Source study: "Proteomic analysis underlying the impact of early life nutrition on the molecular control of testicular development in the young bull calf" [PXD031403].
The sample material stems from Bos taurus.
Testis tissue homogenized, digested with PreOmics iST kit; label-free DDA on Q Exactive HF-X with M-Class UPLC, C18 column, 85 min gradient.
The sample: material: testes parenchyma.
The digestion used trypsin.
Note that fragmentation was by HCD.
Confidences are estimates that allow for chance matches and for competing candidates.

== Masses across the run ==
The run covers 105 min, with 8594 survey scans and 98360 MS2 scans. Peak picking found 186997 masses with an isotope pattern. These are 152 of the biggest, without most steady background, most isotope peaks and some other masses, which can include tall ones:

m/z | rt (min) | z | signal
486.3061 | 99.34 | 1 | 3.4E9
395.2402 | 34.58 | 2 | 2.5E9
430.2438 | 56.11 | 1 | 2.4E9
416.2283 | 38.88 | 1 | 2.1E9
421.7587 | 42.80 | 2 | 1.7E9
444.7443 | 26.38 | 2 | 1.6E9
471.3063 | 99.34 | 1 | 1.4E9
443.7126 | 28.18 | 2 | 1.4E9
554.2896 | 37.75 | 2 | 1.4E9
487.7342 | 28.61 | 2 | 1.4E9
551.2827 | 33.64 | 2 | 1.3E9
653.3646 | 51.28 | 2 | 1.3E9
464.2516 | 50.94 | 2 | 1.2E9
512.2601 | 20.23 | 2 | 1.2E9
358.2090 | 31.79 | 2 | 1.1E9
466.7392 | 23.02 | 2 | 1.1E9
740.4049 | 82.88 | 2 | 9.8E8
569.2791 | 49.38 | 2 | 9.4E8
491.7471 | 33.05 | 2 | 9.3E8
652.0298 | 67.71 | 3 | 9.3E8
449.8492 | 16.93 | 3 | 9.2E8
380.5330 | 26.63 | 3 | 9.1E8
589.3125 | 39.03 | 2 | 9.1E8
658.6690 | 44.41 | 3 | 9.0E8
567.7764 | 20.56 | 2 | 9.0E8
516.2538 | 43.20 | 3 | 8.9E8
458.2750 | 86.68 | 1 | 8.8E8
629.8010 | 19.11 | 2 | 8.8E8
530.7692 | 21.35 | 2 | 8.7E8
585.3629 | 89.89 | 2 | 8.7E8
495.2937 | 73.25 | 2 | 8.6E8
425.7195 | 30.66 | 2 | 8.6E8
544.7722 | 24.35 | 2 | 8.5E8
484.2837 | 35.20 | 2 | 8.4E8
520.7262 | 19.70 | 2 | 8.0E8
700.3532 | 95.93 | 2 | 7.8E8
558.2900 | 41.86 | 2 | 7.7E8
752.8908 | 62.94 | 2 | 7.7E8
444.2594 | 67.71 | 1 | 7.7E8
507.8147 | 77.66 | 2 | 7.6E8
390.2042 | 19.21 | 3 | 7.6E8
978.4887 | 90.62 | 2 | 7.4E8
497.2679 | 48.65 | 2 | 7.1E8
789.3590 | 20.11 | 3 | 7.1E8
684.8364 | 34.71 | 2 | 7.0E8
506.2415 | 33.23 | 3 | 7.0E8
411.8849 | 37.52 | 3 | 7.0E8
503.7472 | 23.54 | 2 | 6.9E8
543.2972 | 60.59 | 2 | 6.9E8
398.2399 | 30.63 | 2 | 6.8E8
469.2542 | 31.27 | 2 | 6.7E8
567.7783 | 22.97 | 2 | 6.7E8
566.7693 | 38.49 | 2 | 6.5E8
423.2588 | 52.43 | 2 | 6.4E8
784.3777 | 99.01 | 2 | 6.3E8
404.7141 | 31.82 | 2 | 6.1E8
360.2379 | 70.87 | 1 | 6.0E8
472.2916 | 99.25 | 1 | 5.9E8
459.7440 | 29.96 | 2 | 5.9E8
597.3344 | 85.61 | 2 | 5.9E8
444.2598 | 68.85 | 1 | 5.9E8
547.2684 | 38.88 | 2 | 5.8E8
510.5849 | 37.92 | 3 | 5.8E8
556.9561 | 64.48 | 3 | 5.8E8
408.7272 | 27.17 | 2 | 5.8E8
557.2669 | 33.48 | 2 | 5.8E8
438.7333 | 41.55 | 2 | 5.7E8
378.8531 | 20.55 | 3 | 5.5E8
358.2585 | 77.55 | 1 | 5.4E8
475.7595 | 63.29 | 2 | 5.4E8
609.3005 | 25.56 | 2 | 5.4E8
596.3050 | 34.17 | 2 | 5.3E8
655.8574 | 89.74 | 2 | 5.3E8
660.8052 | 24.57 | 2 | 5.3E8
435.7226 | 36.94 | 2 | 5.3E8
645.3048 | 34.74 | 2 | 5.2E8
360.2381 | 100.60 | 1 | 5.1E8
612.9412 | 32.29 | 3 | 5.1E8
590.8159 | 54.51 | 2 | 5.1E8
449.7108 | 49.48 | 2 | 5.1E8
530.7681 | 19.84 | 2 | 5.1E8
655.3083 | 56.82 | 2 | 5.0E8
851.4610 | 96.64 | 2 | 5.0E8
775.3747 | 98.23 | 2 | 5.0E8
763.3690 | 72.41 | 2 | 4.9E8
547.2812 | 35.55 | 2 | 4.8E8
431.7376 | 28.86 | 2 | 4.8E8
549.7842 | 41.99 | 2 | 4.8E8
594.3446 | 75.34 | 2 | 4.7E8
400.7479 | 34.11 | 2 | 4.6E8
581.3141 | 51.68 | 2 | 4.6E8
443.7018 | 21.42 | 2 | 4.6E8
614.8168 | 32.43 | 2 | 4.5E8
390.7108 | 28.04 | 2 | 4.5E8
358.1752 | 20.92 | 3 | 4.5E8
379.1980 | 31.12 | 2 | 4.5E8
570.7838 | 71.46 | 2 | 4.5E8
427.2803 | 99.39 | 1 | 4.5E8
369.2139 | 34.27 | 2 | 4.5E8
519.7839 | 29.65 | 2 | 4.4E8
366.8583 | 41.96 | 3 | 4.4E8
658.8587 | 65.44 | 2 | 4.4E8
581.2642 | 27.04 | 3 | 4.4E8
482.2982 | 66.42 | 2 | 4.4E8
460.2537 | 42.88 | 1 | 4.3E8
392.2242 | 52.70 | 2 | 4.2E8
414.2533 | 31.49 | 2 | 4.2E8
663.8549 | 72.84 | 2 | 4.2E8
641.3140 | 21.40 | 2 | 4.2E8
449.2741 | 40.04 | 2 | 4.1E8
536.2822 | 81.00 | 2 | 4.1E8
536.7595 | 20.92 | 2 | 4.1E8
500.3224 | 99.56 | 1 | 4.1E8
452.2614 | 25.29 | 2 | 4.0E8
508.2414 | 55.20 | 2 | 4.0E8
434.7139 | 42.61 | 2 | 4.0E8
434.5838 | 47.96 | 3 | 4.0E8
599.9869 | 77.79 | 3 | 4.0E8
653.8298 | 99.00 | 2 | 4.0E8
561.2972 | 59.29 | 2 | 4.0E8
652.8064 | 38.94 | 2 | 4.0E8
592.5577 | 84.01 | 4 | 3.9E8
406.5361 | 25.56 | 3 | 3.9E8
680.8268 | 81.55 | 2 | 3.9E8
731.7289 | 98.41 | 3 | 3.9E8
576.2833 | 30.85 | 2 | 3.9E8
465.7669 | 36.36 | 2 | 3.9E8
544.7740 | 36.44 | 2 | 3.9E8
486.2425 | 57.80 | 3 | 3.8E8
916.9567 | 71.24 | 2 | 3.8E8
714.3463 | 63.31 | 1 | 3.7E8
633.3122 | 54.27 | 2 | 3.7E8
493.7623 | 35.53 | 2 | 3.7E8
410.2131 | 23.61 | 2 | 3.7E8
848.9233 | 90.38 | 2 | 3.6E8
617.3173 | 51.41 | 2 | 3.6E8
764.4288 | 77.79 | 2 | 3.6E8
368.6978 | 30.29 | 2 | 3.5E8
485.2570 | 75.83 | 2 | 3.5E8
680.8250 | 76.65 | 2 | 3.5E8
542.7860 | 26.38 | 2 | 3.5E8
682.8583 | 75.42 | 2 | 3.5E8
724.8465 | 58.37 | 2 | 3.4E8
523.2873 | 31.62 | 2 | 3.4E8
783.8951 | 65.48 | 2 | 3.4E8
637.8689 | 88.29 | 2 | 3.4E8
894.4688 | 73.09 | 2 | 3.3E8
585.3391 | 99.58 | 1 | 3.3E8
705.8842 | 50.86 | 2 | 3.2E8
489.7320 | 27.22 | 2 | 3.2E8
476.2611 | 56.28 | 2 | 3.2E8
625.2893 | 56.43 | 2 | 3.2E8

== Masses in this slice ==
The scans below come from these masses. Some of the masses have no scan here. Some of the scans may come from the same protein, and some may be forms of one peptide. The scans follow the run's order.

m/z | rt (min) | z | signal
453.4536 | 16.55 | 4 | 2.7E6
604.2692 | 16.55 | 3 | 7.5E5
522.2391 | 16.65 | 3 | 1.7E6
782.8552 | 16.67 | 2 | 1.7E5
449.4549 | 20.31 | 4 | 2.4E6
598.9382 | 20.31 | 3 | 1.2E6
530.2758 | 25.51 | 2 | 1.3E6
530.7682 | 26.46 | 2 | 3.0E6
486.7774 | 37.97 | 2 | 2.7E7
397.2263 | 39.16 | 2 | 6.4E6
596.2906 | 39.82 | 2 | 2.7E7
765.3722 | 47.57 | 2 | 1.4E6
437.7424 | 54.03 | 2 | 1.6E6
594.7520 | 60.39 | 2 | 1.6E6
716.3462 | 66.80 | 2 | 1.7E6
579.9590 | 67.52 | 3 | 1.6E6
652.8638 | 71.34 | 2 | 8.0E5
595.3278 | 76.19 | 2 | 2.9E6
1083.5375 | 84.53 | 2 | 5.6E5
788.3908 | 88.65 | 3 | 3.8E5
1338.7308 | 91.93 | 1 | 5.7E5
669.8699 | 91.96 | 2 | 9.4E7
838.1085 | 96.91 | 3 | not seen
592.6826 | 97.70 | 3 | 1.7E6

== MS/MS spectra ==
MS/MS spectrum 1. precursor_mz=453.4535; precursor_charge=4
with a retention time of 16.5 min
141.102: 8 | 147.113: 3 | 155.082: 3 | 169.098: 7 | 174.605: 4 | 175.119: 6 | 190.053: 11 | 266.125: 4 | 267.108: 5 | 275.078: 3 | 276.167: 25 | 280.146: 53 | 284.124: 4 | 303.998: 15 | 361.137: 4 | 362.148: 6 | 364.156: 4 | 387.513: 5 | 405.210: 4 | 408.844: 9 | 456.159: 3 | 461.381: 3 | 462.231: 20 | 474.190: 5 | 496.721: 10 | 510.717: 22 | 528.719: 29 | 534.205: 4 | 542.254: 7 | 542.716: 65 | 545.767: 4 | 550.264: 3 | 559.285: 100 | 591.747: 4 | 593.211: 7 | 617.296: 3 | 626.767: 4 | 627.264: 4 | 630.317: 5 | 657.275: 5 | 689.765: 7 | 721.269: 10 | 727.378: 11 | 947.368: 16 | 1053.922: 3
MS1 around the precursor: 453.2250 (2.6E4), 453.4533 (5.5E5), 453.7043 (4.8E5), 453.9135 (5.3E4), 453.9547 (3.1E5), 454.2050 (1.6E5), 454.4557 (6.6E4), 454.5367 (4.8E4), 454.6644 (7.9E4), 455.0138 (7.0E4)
Best candidate: (+42.01)-M(+15.99)EHHQPEHPAPGETR 99%
Protein: Ubiquitin carboxyl-terminal hydrolase MINDY-1 (MINDY1, Q2KJ22)
Assigned peaks:
mz,ion
175.119,y1
276.167,y2
405.210,y3
462.231,y4
559.285,y5
280.146,y5++
630.317,y6
727.378,y7
545.767,y10++
190.053,b1
456.159,b3
593.211,b4
721.269,b5
361.137,b5++
947.368,b7
474.190,b7++
542.716,b8++
362.148,b8+++
626.767,b10++
542.254,y5-NH3
657.275,b5-CH4SO
534.205,b8-NH3++
141.102,int. PA-CO
155.082,int. PG
169.098,int. PA
266.125,int. HQ
267.108,int. EH
284.124,int. PGE
627.264,b10++ isotope

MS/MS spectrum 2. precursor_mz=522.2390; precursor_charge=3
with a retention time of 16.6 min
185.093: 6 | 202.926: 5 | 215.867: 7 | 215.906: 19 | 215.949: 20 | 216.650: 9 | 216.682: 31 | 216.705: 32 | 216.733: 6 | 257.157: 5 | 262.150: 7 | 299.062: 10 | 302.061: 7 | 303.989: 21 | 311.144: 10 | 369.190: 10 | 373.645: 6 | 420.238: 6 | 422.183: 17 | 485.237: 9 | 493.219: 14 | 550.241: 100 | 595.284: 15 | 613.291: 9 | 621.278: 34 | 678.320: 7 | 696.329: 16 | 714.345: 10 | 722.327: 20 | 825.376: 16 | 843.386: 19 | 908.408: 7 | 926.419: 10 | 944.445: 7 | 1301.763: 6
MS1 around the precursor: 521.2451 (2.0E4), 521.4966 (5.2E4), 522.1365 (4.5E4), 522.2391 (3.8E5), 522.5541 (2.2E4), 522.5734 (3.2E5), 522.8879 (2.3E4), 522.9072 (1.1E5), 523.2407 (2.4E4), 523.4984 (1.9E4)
Best candidate: ETRPETETAGAC(+57.02)SR 99%
Protein: Ubiquitin carboxyl-terminal hydrolase MINDY-1 (MINDY1, Q2KJ22)
Assigned peaks:
mz,ion
262.150,y2
422.183,y3
493.219,y4
550.241,y5
621.278,y6
311.144,y6++
722.327,y7
613.291,b5
714.345,b6
843.386,b7
944.445,b8
369.190,b3-H2O
595.284,b5-H2O
696.329,b6-H2O
825.376,b7-H2O
926.419,b8-H2O

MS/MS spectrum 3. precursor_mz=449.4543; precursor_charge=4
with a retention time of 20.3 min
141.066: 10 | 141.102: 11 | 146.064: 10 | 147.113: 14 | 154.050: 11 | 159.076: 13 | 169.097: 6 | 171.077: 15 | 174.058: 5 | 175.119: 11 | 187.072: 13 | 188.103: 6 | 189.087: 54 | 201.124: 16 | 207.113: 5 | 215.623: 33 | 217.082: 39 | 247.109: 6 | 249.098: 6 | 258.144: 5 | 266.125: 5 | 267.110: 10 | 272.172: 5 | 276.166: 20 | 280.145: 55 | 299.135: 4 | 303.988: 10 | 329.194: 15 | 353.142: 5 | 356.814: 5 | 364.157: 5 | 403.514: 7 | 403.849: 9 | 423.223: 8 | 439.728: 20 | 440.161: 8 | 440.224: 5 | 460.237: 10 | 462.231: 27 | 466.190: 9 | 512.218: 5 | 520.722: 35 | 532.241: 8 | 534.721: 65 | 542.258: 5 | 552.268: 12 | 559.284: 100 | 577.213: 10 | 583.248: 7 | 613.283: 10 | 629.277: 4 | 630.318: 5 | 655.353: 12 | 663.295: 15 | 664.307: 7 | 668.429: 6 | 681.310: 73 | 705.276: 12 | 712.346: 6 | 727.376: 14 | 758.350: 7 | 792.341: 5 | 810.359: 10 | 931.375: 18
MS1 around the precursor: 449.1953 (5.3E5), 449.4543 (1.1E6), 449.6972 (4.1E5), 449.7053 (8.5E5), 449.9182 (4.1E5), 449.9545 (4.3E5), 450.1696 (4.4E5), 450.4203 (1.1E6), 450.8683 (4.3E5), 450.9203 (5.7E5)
Relative to scan 1, the neutral mass is about 16.00 Da lighter. The peaks in common include scan 1's y1, y2, y4, y5, y5++, y6 and y7. Moved by the same mass, divided by the ion's charge: scan 1's b1 to 174.058, b3 to 440.161, b4 to 577.213, b5 to 705.276, b5++ to 353.142.
Best candidate: (+42.01)-MEHHQPEHPAPGETR 99%
Protein: Ubiquitin carboxyl-terminal hydrolase MINDY-1 (MINDY1, Q2KJ22)
Assigned peaks:
mz,ion
175.119,y1
276.166,y2
462.231,y4
559.284,y5
280.145,y5++
630.318,y6
727.376,y7
174.058,b1
440.161,b3
577.213,b4
705.276,b5
353.142,b5++
931.375,b7
466.190,b7++
534.721,b8++
356.814,b8+++
583.248,b9++
542.258,y5-NH3
146.064,a1
141.102,int. PA-CO
159.076,int. GE-CO
169.097,int. PA
187.072,int. GE
249.098,int. EH-H2O
266.125,int. HQ
267.110,int. EH

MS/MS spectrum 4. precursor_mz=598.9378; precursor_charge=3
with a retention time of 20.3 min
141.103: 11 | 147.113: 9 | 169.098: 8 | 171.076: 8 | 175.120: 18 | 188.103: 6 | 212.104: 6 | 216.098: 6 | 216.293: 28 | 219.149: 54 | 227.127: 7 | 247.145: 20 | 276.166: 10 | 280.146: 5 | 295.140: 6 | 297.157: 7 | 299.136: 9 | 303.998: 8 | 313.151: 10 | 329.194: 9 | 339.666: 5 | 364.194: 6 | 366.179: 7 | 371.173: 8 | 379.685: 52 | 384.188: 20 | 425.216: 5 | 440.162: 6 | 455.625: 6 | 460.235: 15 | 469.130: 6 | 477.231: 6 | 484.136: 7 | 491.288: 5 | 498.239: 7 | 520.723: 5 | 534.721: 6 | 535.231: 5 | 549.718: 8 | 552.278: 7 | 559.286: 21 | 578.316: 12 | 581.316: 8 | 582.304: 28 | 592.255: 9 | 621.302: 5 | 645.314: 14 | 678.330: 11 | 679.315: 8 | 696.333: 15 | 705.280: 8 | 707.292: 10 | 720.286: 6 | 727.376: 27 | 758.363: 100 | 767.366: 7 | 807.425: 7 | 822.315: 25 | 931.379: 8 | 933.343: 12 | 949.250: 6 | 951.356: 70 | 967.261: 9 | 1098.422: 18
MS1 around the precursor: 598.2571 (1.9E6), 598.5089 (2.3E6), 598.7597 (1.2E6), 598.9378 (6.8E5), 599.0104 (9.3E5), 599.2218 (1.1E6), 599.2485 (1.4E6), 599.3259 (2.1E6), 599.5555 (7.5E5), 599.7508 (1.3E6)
The same neutral mass as scan 3, in a different charge state and at about the same time. Recurring here: scan 3's b5, b7, b8++, y1, y2, y5, y5++ and y7.
Best candidate: (+42.01)-MEHHQPEHPAPGETR 90%
Protein: Ubiquitin carboxyl-terminal hydrolase MINDY-1 (MINDY1, Q2KJ22)
Assigned peaks:
mz,ion
175.120,y1
276.166,y2
559.286,y5
280.146,y5++
727.376,y7
364.194,y7++
678.330,y12++
498.239,y13+++
440.162,b3
705.280,b5
931.379,b7
534.721,b8++
Further peaks fit a co-eluting peptide: VFEDDDSNEK [z=2] - y1 147.113, b2 247.145, y4 477.231, y7 822.315, y8 951.356, y9 1098.422

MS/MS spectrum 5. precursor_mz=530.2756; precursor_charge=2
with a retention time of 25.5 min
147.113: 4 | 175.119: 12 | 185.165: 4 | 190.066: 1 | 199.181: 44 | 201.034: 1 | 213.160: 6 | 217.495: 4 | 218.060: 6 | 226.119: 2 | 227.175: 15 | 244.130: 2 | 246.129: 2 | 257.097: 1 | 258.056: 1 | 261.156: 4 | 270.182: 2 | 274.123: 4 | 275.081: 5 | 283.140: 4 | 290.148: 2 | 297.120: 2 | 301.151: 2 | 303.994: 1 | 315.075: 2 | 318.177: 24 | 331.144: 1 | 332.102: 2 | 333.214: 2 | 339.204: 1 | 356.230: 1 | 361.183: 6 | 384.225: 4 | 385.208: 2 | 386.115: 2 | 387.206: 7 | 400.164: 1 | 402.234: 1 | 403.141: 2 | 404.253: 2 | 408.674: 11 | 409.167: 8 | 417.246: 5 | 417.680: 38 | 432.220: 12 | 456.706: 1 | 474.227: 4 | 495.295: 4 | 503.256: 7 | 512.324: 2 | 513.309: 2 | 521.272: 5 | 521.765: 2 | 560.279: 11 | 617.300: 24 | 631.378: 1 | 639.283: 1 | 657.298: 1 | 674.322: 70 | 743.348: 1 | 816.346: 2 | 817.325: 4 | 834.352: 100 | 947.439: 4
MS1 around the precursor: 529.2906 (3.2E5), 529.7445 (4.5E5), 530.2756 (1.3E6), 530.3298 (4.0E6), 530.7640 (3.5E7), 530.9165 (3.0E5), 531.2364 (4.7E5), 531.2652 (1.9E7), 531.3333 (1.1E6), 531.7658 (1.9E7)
Best candidate: QGQDNLASVK 90%
Protein: Endoplasmic reticulum resident protein 29 (ERP29, P81623)
Assigned peaks:
mz,ion
147.113,y1
333.214,y3
404.253,y4
631.378,y6
297.120,b3-NH3
639.283,b6-NH3
521.272,precursor-H2O++
521.765,precursor-NH3++
Further peaks fit a co-eluting peptide: LLC(+57.02)GGGAAADR [z=2] - y1 175.119, b2 227.175, y2 290.148, y3 361.183, b3 387.206, y4 432.220, y5 503.256, y6 560.279, y7 617.300, y8 674.322, y9 834.352, y10 947.439

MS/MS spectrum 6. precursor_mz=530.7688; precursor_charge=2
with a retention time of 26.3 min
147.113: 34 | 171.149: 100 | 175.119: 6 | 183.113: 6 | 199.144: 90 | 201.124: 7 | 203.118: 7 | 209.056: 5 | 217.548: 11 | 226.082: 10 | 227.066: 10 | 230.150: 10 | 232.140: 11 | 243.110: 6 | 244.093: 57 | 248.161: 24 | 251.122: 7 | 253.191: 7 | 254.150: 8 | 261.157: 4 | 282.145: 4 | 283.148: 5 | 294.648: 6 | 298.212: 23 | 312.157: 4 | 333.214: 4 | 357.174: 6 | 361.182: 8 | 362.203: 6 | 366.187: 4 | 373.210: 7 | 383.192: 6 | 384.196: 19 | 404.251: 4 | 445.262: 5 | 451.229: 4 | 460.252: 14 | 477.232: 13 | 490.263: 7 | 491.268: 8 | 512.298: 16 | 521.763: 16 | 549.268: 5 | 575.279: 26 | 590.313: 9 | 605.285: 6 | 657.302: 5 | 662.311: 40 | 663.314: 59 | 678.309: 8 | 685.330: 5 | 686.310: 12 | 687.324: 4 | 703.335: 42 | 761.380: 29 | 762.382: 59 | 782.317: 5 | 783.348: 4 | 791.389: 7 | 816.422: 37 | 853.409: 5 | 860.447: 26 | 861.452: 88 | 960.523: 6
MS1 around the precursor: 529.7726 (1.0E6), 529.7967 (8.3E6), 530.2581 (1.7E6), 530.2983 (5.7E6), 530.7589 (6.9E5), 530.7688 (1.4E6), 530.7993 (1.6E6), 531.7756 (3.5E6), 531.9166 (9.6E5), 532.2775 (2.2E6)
Best candidate: NQDLISENK 30%; or QGQDN(+0.98)LASVK 10%; or QGQ(+0.98)DNLASVK 5%; or Q(+0.98)GQDNLASVK 5%
Assigned peaks for the leading candidate:
mz,ion
147.113,y1
261.157,y2
477.232,y4
590.313,y5
243.110,b2
226.082,b2-NH3
783.348,b7-NH3
521.763,precursor-H2O++

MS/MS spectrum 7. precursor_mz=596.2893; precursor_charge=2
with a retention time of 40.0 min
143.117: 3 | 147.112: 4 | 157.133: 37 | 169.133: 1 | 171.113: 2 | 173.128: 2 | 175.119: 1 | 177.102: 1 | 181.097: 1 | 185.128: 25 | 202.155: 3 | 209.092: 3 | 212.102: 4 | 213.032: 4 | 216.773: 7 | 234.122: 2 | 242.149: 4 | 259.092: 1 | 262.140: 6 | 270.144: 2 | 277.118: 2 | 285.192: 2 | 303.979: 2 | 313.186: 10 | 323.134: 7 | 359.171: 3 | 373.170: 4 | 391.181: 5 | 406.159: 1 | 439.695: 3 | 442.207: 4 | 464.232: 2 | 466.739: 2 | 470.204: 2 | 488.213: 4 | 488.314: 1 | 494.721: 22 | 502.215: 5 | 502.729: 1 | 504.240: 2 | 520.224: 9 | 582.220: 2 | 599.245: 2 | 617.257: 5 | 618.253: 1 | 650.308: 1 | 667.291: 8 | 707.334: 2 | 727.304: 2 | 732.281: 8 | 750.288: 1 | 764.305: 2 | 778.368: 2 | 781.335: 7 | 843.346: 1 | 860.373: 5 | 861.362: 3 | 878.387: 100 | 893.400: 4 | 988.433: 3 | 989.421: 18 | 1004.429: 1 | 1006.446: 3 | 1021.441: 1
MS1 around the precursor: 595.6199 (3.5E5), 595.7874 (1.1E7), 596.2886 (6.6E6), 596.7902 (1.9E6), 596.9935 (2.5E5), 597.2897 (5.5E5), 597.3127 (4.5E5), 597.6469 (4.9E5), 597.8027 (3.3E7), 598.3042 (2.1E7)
Best candidate: GLQDAGWSTEK 90%
Protein: RUS family member 1 (RUSF1, G3N1G1)
Assigned peaks:
mz,ion
147.112,y1
464.232,y4
650.308,y5
707.334,y6
778.368,y7
893.400,y8
1021.441,y9
171.113,b2
1004.429,y9-NH3
143.117,a2

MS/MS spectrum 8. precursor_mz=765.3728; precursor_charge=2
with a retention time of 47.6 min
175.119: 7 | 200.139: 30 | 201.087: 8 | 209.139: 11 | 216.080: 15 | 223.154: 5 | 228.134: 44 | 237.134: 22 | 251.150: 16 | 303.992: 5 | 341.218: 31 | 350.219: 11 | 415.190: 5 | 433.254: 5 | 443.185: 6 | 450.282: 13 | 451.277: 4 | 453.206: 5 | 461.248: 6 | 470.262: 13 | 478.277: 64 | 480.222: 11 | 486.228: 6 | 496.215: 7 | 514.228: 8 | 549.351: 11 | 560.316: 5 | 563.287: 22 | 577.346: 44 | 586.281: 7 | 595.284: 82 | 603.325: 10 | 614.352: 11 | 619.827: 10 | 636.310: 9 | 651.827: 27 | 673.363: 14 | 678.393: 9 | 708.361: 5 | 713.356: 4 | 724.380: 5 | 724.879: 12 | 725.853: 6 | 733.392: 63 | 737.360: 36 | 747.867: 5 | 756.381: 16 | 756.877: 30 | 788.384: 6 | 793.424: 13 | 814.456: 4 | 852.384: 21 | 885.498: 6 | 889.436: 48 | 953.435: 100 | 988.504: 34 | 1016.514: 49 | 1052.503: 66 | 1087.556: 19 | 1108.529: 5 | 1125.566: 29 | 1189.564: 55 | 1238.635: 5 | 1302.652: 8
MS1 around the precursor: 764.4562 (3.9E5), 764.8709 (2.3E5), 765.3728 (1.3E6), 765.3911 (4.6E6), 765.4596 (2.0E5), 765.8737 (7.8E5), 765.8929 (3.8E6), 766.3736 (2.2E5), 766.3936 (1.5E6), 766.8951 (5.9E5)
Best candidate: DGGGGVAPGTASPPFSR 90%
Protein: RUS family member 1 (RUSF1, G3N1G1)
Assigned peaks:
mz,ion
175.119,y1
603.325,y5
1016.514,y10
1087.556,y11
443.185,b6
514.228,b7
496.215,b7-H2O
415.190,a6
486.228,a7
Further peaks fit a co-eluting peptide: NLLHVTDTGVGM(+15.99)TR [z=2] - b2 228.134, b3 341.218, b4 478.277, y4 480.222, b5 577.346, y6 636.310, b6 678.393, y7 737.360, b7 793.424, y8 852.384, y9 953.435, y10 1052.503, y11 1189.564, y12 1302.652

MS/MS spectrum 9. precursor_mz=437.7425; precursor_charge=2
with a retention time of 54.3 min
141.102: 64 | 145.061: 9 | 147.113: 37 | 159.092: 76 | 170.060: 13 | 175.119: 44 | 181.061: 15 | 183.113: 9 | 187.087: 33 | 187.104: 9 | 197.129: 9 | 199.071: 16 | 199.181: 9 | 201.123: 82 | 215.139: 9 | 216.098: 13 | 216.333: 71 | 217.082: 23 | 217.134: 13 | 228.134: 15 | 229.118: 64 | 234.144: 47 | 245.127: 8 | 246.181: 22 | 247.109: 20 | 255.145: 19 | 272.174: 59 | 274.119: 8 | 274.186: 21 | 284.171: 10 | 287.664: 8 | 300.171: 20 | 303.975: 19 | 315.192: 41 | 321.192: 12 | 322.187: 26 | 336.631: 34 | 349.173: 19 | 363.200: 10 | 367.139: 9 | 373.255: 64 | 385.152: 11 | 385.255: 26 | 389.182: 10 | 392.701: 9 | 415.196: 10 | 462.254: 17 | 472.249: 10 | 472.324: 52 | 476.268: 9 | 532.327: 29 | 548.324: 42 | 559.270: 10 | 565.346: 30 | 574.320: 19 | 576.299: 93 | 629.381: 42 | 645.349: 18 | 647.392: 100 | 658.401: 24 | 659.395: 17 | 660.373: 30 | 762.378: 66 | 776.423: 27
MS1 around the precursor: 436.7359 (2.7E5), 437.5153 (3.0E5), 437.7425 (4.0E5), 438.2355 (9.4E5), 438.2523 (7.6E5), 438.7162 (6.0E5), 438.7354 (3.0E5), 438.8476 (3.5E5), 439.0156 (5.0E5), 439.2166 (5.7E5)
Best candidate: ESWVVVR 99%
Protein: RUS family member 1 (RUSF1, G3N1G1)
Assigned peaks:
mz,ion
175.119,y1
274.186,y2
373.255,y3
472.324,y4
658.401,y5
217.082,b2
321.192,y5-NH3++
199.071,b2-H2O
385.152,b3-H2O
159.092,W immonium

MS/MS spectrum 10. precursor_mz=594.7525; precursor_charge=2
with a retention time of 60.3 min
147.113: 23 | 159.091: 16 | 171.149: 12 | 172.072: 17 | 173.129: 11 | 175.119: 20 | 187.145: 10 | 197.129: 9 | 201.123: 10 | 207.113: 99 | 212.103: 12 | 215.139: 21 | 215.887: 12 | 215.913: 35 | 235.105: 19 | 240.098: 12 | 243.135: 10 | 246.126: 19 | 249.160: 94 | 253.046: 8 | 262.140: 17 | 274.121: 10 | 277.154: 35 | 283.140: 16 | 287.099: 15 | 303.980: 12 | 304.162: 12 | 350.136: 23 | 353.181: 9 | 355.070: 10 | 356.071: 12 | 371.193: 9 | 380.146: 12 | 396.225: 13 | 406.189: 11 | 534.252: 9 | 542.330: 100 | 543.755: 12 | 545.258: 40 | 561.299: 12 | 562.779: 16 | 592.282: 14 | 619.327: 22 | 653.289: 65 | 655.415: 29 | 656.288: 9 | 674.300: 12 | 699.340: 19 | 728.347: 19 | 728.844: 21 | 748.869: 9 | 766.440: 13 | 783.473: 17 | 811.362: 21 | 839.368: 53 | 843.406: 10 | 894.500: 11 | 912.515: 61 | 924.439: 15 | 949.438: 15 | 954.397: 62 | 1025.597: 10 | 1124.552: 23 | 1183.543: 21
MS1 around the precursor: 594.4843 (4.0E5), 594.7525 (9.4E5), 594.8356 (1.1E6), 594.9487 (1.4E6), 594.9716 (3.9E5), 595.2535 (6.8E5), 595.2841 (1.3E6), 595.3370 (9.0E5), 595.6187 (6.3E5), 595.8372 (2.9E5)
Best candidate: SFDWGYEER 99%
Protein: Negative elongation factor E (NELFE, Q0V898)
Assigned peaks:
mz,ion
175.119,y1
304.162,y2
653.289,y5
839.368,y6
954.397,y7
235.105,b2
350.136,b3
207.113,a2
159.091,W immonium
Further peaks fit a co-eluting peptide: NGDVC(+57.02)ISILHEPGEDK [z=3] - y1 147.113, b2 172.072, y2 262.140, b3 287.099, y5 545.258, y6 674.300, y7 811.362, y8 924.439, y10 1124.552

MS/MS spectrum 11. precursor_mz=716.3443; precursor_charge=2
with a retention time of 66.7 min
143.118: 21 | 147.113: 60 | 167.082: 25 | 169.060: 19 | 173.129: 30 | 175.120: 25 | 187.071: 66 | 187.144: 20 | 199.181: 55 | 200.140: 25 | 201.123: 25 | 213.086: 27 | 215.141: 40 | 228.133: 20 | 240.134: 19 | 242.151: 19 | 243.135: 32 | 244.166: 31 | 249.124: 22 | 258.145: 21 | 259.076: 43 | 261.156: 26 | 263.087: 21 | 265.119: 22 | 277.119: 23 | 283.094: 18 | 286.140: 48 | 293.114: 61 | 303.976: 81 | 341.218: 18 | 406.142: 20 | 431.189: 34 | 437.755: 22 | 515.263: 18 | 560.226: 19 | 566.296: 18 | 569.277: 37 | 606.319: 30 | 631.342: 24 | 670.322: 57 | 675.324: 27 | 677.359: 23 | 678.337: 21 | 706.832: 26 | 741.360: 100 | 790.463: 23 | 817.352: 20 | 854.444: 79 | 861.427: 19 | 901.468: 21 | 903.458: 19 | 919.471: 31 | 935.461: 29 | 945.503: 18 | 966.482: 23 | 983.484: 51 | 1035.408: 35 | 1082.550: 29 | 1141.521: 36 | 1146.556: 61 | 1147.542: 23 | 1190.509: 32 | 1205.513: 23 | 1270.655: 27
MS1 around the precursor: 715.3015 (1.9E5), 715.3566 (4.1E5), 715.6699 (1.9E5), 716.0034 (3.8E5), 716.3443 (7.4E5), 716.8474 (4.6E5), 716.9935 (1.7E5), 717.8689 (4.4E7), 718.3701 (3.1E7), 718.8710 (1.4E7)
Best candidate: EGVYELATFQM(+15.99)K 90%
Protein: Nipsnap homolog 3A (NIPSNAP3A, G3X6L8)
Assigned peaks:
mz,ion
147.113,y1
569.277,y4
670.322,y5
741.360,y6
854.444,y7
983.484,y8
1146.556,y9
187.071,b2
286.140,b3
277.119,y2-NH3
677.359,y6-CH4SO
1082.550,y9-CH4SO
169.060,b2-H2O
431.189,b4-H2O
258.145,a3

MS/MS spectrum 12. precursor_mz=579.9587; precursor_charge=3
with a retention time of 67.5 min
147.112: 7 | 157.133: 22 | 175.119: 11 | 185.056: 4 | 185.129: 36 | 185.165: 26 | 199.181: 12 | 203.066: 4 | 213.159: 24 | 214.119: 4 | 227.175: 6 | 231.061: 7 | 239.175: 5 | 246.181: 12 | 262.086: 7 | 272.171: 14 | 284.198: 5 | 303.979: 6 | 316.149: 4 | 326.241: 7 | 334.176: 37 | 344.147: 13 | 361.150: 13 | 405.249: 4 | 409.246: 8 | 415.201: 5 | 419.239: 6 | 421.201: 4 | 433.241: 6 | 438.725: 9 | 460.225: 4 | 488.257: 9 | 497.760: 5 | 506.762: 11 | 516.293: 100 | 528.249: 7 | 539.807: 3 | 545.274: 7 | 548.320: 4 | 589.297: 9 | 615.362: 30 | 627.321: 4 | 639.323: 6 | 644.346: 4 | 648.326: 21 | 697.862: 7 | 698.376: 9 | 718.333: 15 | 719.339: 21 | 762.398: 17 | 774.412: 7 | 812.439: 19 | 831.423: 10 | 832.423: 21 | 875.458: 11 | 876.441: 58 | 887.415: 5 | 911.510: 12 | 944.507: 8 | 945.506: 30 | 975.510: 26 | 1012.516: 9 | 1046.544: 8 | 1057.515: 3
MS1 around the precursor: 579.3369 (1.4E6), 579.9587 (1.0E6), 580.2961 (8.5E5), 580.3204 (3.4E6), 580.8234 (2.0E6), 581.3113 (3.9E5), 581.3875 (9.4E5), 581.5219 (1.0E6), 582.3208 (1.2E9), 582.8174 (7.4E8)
Best candidate: DDIVPWHTSVQVADR 90%
Protein: Palmitoyl-protein thioesterase ABHD10, mitochondrial (ABHD10, Q5E9H9)
Assigned peaks:
mz,ion
175.119,y1
774.412,y7
875.458,y8
1012.516,y9
506.762,y9++
648.326,y11++
697.862,y12++
231.061,b2
344.147,b3
497.760,y9-H2O++
639.323,y11-H2O++
203.066,a2
316.149,a3

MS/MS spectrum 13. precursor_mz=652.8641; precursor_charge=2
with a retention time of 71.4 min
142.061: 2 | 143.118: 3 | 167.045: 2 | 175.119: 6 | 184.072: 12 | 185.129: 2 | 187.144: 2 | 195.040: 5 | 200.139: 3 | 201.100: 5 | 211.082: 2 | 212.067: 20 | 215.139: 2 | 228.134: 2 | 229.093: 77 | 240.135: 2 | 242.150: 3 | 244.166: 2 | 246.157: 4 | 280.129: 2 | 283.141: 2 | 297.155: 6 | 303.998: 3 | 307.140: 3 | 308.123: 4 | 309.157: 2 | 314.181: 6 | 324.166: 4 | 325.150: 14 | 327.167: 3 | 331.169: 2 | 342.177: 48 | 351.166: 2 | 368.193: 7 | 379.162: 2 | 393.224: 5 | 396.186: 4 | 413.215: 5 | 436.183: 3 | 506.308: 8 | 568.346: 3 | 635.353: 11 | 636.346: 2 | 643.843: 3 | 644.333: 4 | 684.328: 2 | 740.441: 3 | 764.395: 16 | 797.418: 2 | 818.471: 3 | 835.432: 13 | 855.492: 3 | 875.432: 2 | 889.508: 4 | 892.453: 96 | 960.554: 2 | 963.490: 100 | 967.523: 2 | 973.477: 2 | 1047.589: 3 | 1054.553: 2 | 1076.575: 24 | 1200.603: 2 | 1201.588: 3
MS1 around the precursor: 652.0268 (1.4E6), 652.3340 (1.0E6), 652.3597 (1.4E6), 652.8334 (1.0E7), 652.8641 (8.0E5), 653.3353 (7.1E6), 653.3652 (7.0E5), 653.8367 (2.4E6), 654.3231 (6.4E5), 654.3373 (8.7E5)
Best candidate: ASVSAATATWLVK 90%
Protein: RUS family member 1 (RUSF1, G3N1G1)
Assigned peaks:
mz,ion
818.471,y7
889.508,y8
960.554,y9
1047.589,y10
240.135,b3-H2O
327.167,b4-H2O
Further peaks fit a co-eluting peptide: NNLAGAEELFAR [z=2] - y1 175.119, b2 229.093, y2 246.157, b3 342.177, y3 393.224, b4 413.215, y4 506.308, y5 635.353, y6 764.395, y7 835.432, y8 892.453, y9 963.490, y10 1076.575

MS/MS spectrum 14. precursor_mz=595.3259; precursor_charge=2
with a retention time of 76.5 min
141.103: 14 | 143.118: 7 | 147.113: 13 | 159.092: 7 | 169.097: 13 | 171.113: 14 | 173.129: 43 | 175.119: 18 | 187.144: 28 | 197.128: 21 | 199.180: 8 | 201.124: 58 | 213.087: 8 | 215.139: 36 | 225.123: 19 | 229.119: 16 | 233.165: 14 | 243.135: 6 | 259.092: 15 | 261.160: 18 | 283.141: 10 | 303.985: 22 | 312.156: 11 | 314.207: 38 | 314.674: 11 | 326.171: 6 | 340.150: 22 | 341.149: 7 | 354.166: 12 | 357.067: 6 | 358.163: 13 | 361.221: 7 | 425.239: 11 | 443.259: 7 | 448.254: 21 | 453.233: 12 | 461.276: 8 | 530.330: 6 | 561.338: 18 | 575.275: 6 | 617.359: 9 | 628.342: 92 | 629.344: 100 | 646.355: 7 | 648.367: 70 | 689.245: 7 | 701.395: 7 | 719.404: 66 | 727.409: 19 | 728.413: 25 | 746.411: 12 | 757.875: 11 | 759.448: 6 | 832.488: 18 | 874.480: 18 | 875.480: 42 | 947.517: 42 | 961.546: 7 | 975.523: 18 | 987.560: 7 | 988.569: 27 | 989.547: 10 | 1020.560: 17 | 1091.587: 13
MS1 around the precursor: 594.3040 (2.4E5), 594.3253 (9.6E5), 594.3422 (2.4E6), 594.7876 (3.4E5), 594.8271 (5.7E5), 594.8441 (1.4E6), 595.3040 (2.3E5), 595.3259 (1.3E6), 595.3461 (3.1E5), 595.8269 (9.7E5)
Best candidate: ELDLASLSSVR 99%
Protein: Retinol dehydrogenase 14 (RDH14, Q17QW3)
Assigned peaks:
mz,ion
175.119,y1
361.221,y3
448.254,y4
561.338,y5
648.367,y6
719.404,y7
832.488,y8
947.517,y9
243.135,b2
358.163,b3
701.395,y7-H2O
225.123,b2-H2O
340.150,b3-H2O
453.233,b4-H2O
215.139,a2
Further peaks fit a co-eluting peptide: SILFVPTSAPR [z=2] - b2 201.124, b3 314.207, b4 461.276, y6 628.342, y7 727.409, y8 874.480, y9 987.560

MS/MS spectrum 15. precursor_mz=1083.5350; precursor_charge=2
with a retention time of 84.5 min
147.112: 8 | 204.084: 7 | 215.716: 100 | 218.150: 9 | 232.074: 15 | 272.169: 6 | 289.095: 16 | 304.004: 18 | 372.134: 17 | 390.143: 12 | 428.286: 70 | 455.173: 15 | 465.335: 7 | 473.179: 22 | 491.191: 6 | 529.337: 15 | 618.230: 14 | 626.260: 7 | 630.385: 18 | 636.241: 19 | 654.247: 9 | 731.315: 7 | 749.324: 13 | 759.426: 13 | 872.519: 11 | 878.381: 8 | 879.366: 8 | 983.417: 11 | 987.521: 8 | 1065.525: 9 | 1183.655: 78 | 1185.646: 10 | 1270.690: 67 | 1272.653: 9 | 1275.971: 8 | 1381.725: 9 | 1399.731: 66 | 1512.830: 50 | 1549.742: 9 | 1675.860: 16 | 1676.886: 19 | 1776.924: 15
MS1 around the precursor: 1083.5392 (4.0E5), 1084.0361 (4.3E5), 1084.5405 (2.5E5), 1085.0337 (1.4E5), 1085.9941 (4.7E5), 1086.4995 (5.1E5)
Best candidate: C(+57.02)AGTTYLESPVDLETTPLAK 99%
Protein: Small ribosomal subunit protein uS17m (MRPS17, P82916)
Assigned peaks:
mz,ion
147.112,y1
218.150,y2
428.286,y4
529.337,y5
630.385,y6
759.426,y7
872.519,y8
987.521,y9
1183.655,y11
1270.690,y12
1399.731,y13
1512.830,y14
1675.860,y15
1776.924,y16
232.074,b2
289.095,b3
390.143,b4
491.191,b5
654.247,b6
983.417,b9
1381.725,y13-H2O
372.134,b4-H2O
473.179,b5-H2O
636.241,b6-H2O
749.324,b7-H2O
878.381,b8-H2O
204.084,a2
626.260,a6

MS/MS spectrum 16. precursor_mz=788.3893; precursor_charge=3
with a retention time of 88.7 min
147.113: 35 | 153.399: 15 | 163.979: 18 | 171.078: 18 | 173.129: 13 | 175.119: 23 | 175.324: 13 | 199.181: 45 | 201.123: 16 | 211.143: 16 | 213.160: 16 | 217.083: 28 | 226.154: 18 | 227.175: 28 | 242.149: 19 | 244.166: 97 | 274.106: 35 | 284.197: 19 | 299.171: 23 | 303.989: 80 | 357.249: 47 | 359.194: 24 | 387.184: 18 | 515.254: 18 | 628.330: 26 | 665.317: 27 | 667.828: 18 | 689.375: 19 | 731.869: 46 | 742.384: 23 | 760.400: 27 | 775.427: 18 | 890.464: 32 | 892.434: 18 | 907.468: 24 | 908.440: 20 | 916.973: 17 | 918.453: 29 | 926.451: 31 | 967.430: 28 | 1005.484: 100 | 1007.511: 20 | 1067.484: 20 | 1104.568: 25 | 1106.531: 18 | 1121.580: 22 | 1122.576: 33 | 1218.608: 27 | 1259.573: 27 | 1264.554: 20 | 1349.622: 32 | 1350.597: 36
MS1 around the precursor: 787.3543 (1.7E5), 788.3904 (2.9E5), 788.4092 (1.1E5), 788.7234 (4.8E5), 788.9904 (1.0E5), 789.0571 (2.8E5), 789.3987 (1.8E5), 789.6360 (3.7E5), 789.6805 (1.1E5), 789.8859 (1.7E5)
Best candidate: SEGLQLNFQQNVDDAM(+15.99)TVLPK 99%
Protein: Ubiquitin carboxyl-terminal hydrolase MINDY-1 (MINDY1, Q2KJ22)
Assigned peaks:
mz,ion
147.113,y1
244.166,y2
357.249,y3
775.427,y7
890.464,y8
1005.484,y9
1104.568,y10
1218.608,y11
217.083,b2
274.106,b3
387.184,b4
515.254,b5
628.330,b6
742.384,b7
226.154,y2-H2O
665.317,y12-NH3++
359.194,a4
299.171,int. GLQ

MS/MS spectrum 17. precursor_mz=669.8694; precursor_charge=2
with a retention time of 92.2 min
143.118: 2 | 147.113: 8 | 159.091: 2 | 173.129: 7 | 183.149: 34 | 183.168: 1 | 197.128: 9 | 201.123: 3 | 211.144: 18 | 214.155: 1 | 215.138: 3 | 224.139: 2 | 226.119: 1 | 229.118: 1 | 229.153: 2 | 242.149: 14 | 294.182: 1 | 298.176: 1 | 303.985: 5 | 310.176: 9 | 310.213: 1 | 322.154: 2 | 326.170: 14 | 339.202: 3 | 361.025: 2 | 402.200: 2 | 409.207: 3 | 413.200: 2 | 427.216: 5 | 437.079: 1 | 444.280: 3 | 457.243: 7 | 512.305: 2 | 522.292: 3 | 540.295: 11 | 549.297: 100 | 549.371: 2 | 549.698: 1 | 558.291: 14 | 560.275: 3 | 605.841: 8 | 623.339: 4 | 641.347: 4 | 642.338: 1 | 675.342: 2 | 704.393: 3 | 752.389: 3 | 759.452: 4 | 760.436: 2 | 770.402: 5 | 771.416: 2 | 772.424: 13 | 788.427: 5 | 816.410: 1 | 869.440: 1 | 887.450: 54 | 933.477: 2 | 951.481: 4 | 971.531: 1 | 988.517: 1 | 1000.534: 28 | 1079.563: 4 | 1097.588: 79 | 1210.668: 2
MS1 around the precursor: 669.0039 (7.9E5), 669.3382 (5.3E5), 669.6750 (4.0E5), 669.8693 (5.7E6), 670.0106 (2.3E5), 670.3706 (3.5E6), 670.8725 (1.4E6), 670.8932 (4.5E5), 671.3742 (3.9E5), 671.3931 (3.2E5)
Best candidate: GALPLDTITFYK 99%
Protein: Endoplasmic reticulum resident protein 29 (ERP29, P81623)
Assigned peaks:
mz,ion
147.113,y1
310.176,y2
457.243,y3
558.291,y4
772.424,y6
887.450,y7
1000.534,y8
1097.588,y9
549.297,y9++
1210.668,y10
605.841,y10++
242.149,b3
339.202,b4
869.440,y7-H2O
540.295,y9-H2O++
224.139,b3-H2O
214.155,a3
183.149,int. LP-CO
197.128,int. TI-H2O
201.123,int. LD-CO
211.144,int. LP
215.138,int. TI
229.118,int. LD
326.170,int. PLD
427.216,int. PLDT
641.347,int. PLDTIT

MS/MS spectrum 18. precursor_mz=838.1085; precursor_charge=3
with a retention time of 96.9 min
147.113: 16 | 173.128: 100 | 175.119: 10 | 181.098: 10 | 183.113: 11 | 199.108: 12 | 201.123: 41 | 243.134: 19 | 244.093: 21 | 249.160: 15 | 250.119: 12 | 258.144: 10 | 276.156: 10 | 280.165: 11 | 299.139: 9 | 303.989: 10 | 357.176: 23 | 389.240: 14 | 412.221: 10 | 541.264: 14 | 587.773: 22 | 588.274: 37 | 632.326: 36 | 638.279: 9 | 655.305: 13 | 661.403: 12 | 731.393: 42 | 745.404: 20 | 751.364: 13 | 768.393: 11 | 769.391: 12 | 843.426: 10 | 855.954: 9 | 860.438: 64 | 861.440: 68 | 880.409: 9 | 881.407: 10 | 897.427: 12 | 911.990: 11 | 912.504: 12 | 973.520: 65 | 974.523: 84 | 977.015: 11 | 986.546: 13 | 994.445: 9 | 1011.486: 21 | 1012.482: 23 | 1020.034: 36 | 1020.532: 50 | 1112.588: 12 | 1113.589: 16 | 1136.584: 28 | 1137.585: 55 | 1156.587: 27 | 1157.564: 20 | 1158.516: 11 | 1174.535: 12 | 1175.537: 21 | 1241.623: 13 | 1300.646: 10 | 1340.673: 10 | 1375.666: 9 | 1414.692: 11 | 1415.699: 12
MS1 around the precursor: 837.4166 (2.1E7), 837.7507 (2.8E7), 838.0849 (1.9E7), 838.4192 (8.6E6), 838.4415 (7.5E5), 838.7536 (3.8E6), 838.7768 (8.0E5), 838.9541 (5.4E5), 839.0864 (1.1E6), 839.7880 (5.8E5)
Best candidate: VTSSVSELQQLVEGHQEPYLLR 90%
Protein: RUS family member 1 (RUSF1, G3N1G1)
Assigned peaks:
mz,ion
175.119,y1
661.403,y5
1112.588,y9
1241.623,y10
911.990,y15++
1020.034,y17++
1156.587,y20++
201.123,b2
183.113,b2-H2O
357.176,b4-H2O
173.128,a2
1020.532,y17++ isotope
1113.589,y9 isotope
Further peaks fit a co-eluting peptide: SIPTVNENLENYYLEVNELEK [z=3] - y1 147.113, y2 276.156, y3 389.240, y5 632.326, y6 731.393, y7 860.438, y8 973.520, y9 1136.584

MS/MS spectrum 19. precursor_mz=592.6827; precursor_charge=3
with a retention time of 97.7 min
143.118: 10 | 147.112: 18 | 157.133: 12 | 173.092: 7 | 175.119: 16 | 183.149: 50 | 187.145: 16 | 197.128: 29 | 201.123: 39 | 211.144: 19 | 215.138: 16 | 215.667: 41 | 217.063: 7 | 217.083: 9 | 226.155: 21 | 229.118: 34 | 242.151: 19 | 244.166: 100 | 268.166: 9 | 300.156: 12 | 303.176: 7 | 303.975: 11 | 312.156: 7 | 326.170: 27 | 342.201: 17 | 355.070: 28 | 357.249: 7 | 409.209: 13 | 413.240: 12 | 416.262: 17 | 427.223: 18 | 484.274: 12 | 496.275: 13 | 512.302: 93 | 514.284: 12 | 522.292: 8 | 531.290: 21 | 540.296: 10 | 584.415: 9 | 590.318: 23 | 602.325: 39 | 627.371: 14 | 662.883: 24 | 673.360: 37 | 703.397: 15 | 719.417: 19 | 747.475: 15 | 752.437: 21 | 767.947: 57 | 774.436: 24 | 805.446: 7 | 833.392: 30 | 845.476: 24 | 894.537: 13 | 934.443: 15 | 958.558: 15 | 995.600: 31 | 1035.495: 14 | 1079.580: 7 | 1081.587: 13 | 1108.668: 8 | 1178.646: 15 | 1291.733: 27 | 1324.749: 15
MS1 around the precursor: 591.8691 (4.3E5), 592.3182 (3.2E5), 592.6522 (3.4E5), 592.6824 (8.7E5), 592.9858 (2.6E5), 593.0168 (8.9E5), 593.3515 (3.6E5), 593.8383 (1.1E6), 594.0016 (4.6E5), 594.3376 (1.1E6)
Against scan 17, this peptide measures about 437.30 Da heavier. Shared peaks include scan 17's b3 and y1. Moved by the same mass, divided by the ion's charge: scan 17's y2 to 747.475 (y6 here), y3 to 894.537 (y7 here), y4 to 995.600 (y8 here), y7 to 1324.749 (y11 here), y9++ to 767.947 (y13++ here).
Best candidate: GALPLDTITFYKVIPK 99%
Protein: Endoplasmic reticulum resident protein 29 (ERP29, P81623)
Assigned peaks:
mz,ion
147.112,y1
244.166,y2
357.249,y3
584.415,y5
747.475,y6
894.537,y7
995.600,y8
1108.668,y9
1324.749,y11
662.883,y11++
719.417,y12++
767.947,y13++
512.302,y13+++
242.151,b3
226.155,y2-H2O
326.170,int. PLD
Further peaks fit a co-eluting peptide: LTAIDILTTC(+57.02)AADIQR [z=3] - y1 175.119, b2 215.138, y2 303.176, y3 416.262, b5 514.284, y4 531.290, y5 602.325, b6 627.371, y6 673.360, y7 833.392, y8 934.443

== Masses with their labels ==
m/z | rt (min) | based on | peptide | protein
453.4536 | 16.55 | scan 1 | (+42.01)-M(+15.99)EHHQPEHPAPGETR | MINDY1
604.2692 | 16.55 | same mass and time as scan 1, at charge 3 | (+42.01)-M(+15.99)EHHQPEHPAPGETR | MINDY1
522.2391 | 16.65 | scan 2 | ETRPETETAGAC(+57.02)SR | MINDY1
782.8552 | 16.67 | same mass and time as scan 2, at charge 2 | ETRPETETAGAC(+57.02)SR | MINDY1
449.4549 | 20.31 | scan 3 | (+42.01)-MEHHQPEHPAPGETR | MINDY1
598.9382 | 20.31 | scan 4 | (+42.01)-MEHHQPEHPAPGETR | MINDY1
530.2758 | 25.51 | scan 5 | QGQDNLASVK | ERP29
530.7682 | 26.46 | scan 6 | NQDLISENK (only a guess) | -
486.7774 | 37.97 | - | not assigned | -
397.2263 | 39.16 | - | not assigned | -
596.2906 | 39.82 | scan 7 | GLQDAGWSTEK | RUSF1
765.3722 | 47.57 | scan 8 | DGGGGVAPGTASPPFSR | RUSF1
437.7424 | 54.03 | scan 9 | ESWVVVR | RUSF1
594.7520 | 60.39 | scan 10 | SFDWGYEER | NELFE
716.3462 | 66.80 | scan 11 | EGVYELATFQM(+15.99)K | NIPSNAP3A
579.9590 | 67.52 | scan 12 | DDIVPWHTSVQVADR | ABHD10
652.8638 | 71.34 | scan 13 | ASVSAATATWLVK | RUSF1
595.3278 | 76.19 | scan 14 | ELDLASLSSVR | RDH14
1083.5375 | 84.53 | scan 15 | C(+57.02)AGTTYLESPVDLETTPLAK | MRPS17
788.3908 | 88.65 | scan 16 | SEGLQLNFQQNVDDAM(+15.99)TVLPK | MINDY1
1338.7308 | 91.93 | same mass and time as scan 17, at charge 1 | GALPLDTITFYK | ERP29
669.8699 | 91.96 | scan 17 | GALPLDTITFYK | ERP29
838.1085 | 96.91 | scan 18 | VTSSVSELQQLVEGHQEPYLLR | RUSF1
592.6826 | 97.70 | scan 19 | GALPLDTITFYKVIPK | ERP29

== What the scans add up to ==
- Scans 1, 2, 3, 4 and 16: 3 peptides of Ubiquitin carboxyl-terminal hydrolase MINDY-1 (MINDY1, Q2KJ22). These scans cover residues 1-15, 83-96 and 183-203 of its 469 residues.
- Scans 5, 17 and 19: 3 peptides of Endoplasmic reticulum resident protein 29 (ERP29, P81623). These scans cover residues 34-49 and 180-189 of its 258 residues.
- Scans 7, 8, 9, 13 and 18: 5 peptides of RUS family member 1 (RUSF1, G3N1G1). These scans cover residues 50-66, 120-132, 330-351, 409-415 and 431-441 of its 462 residues.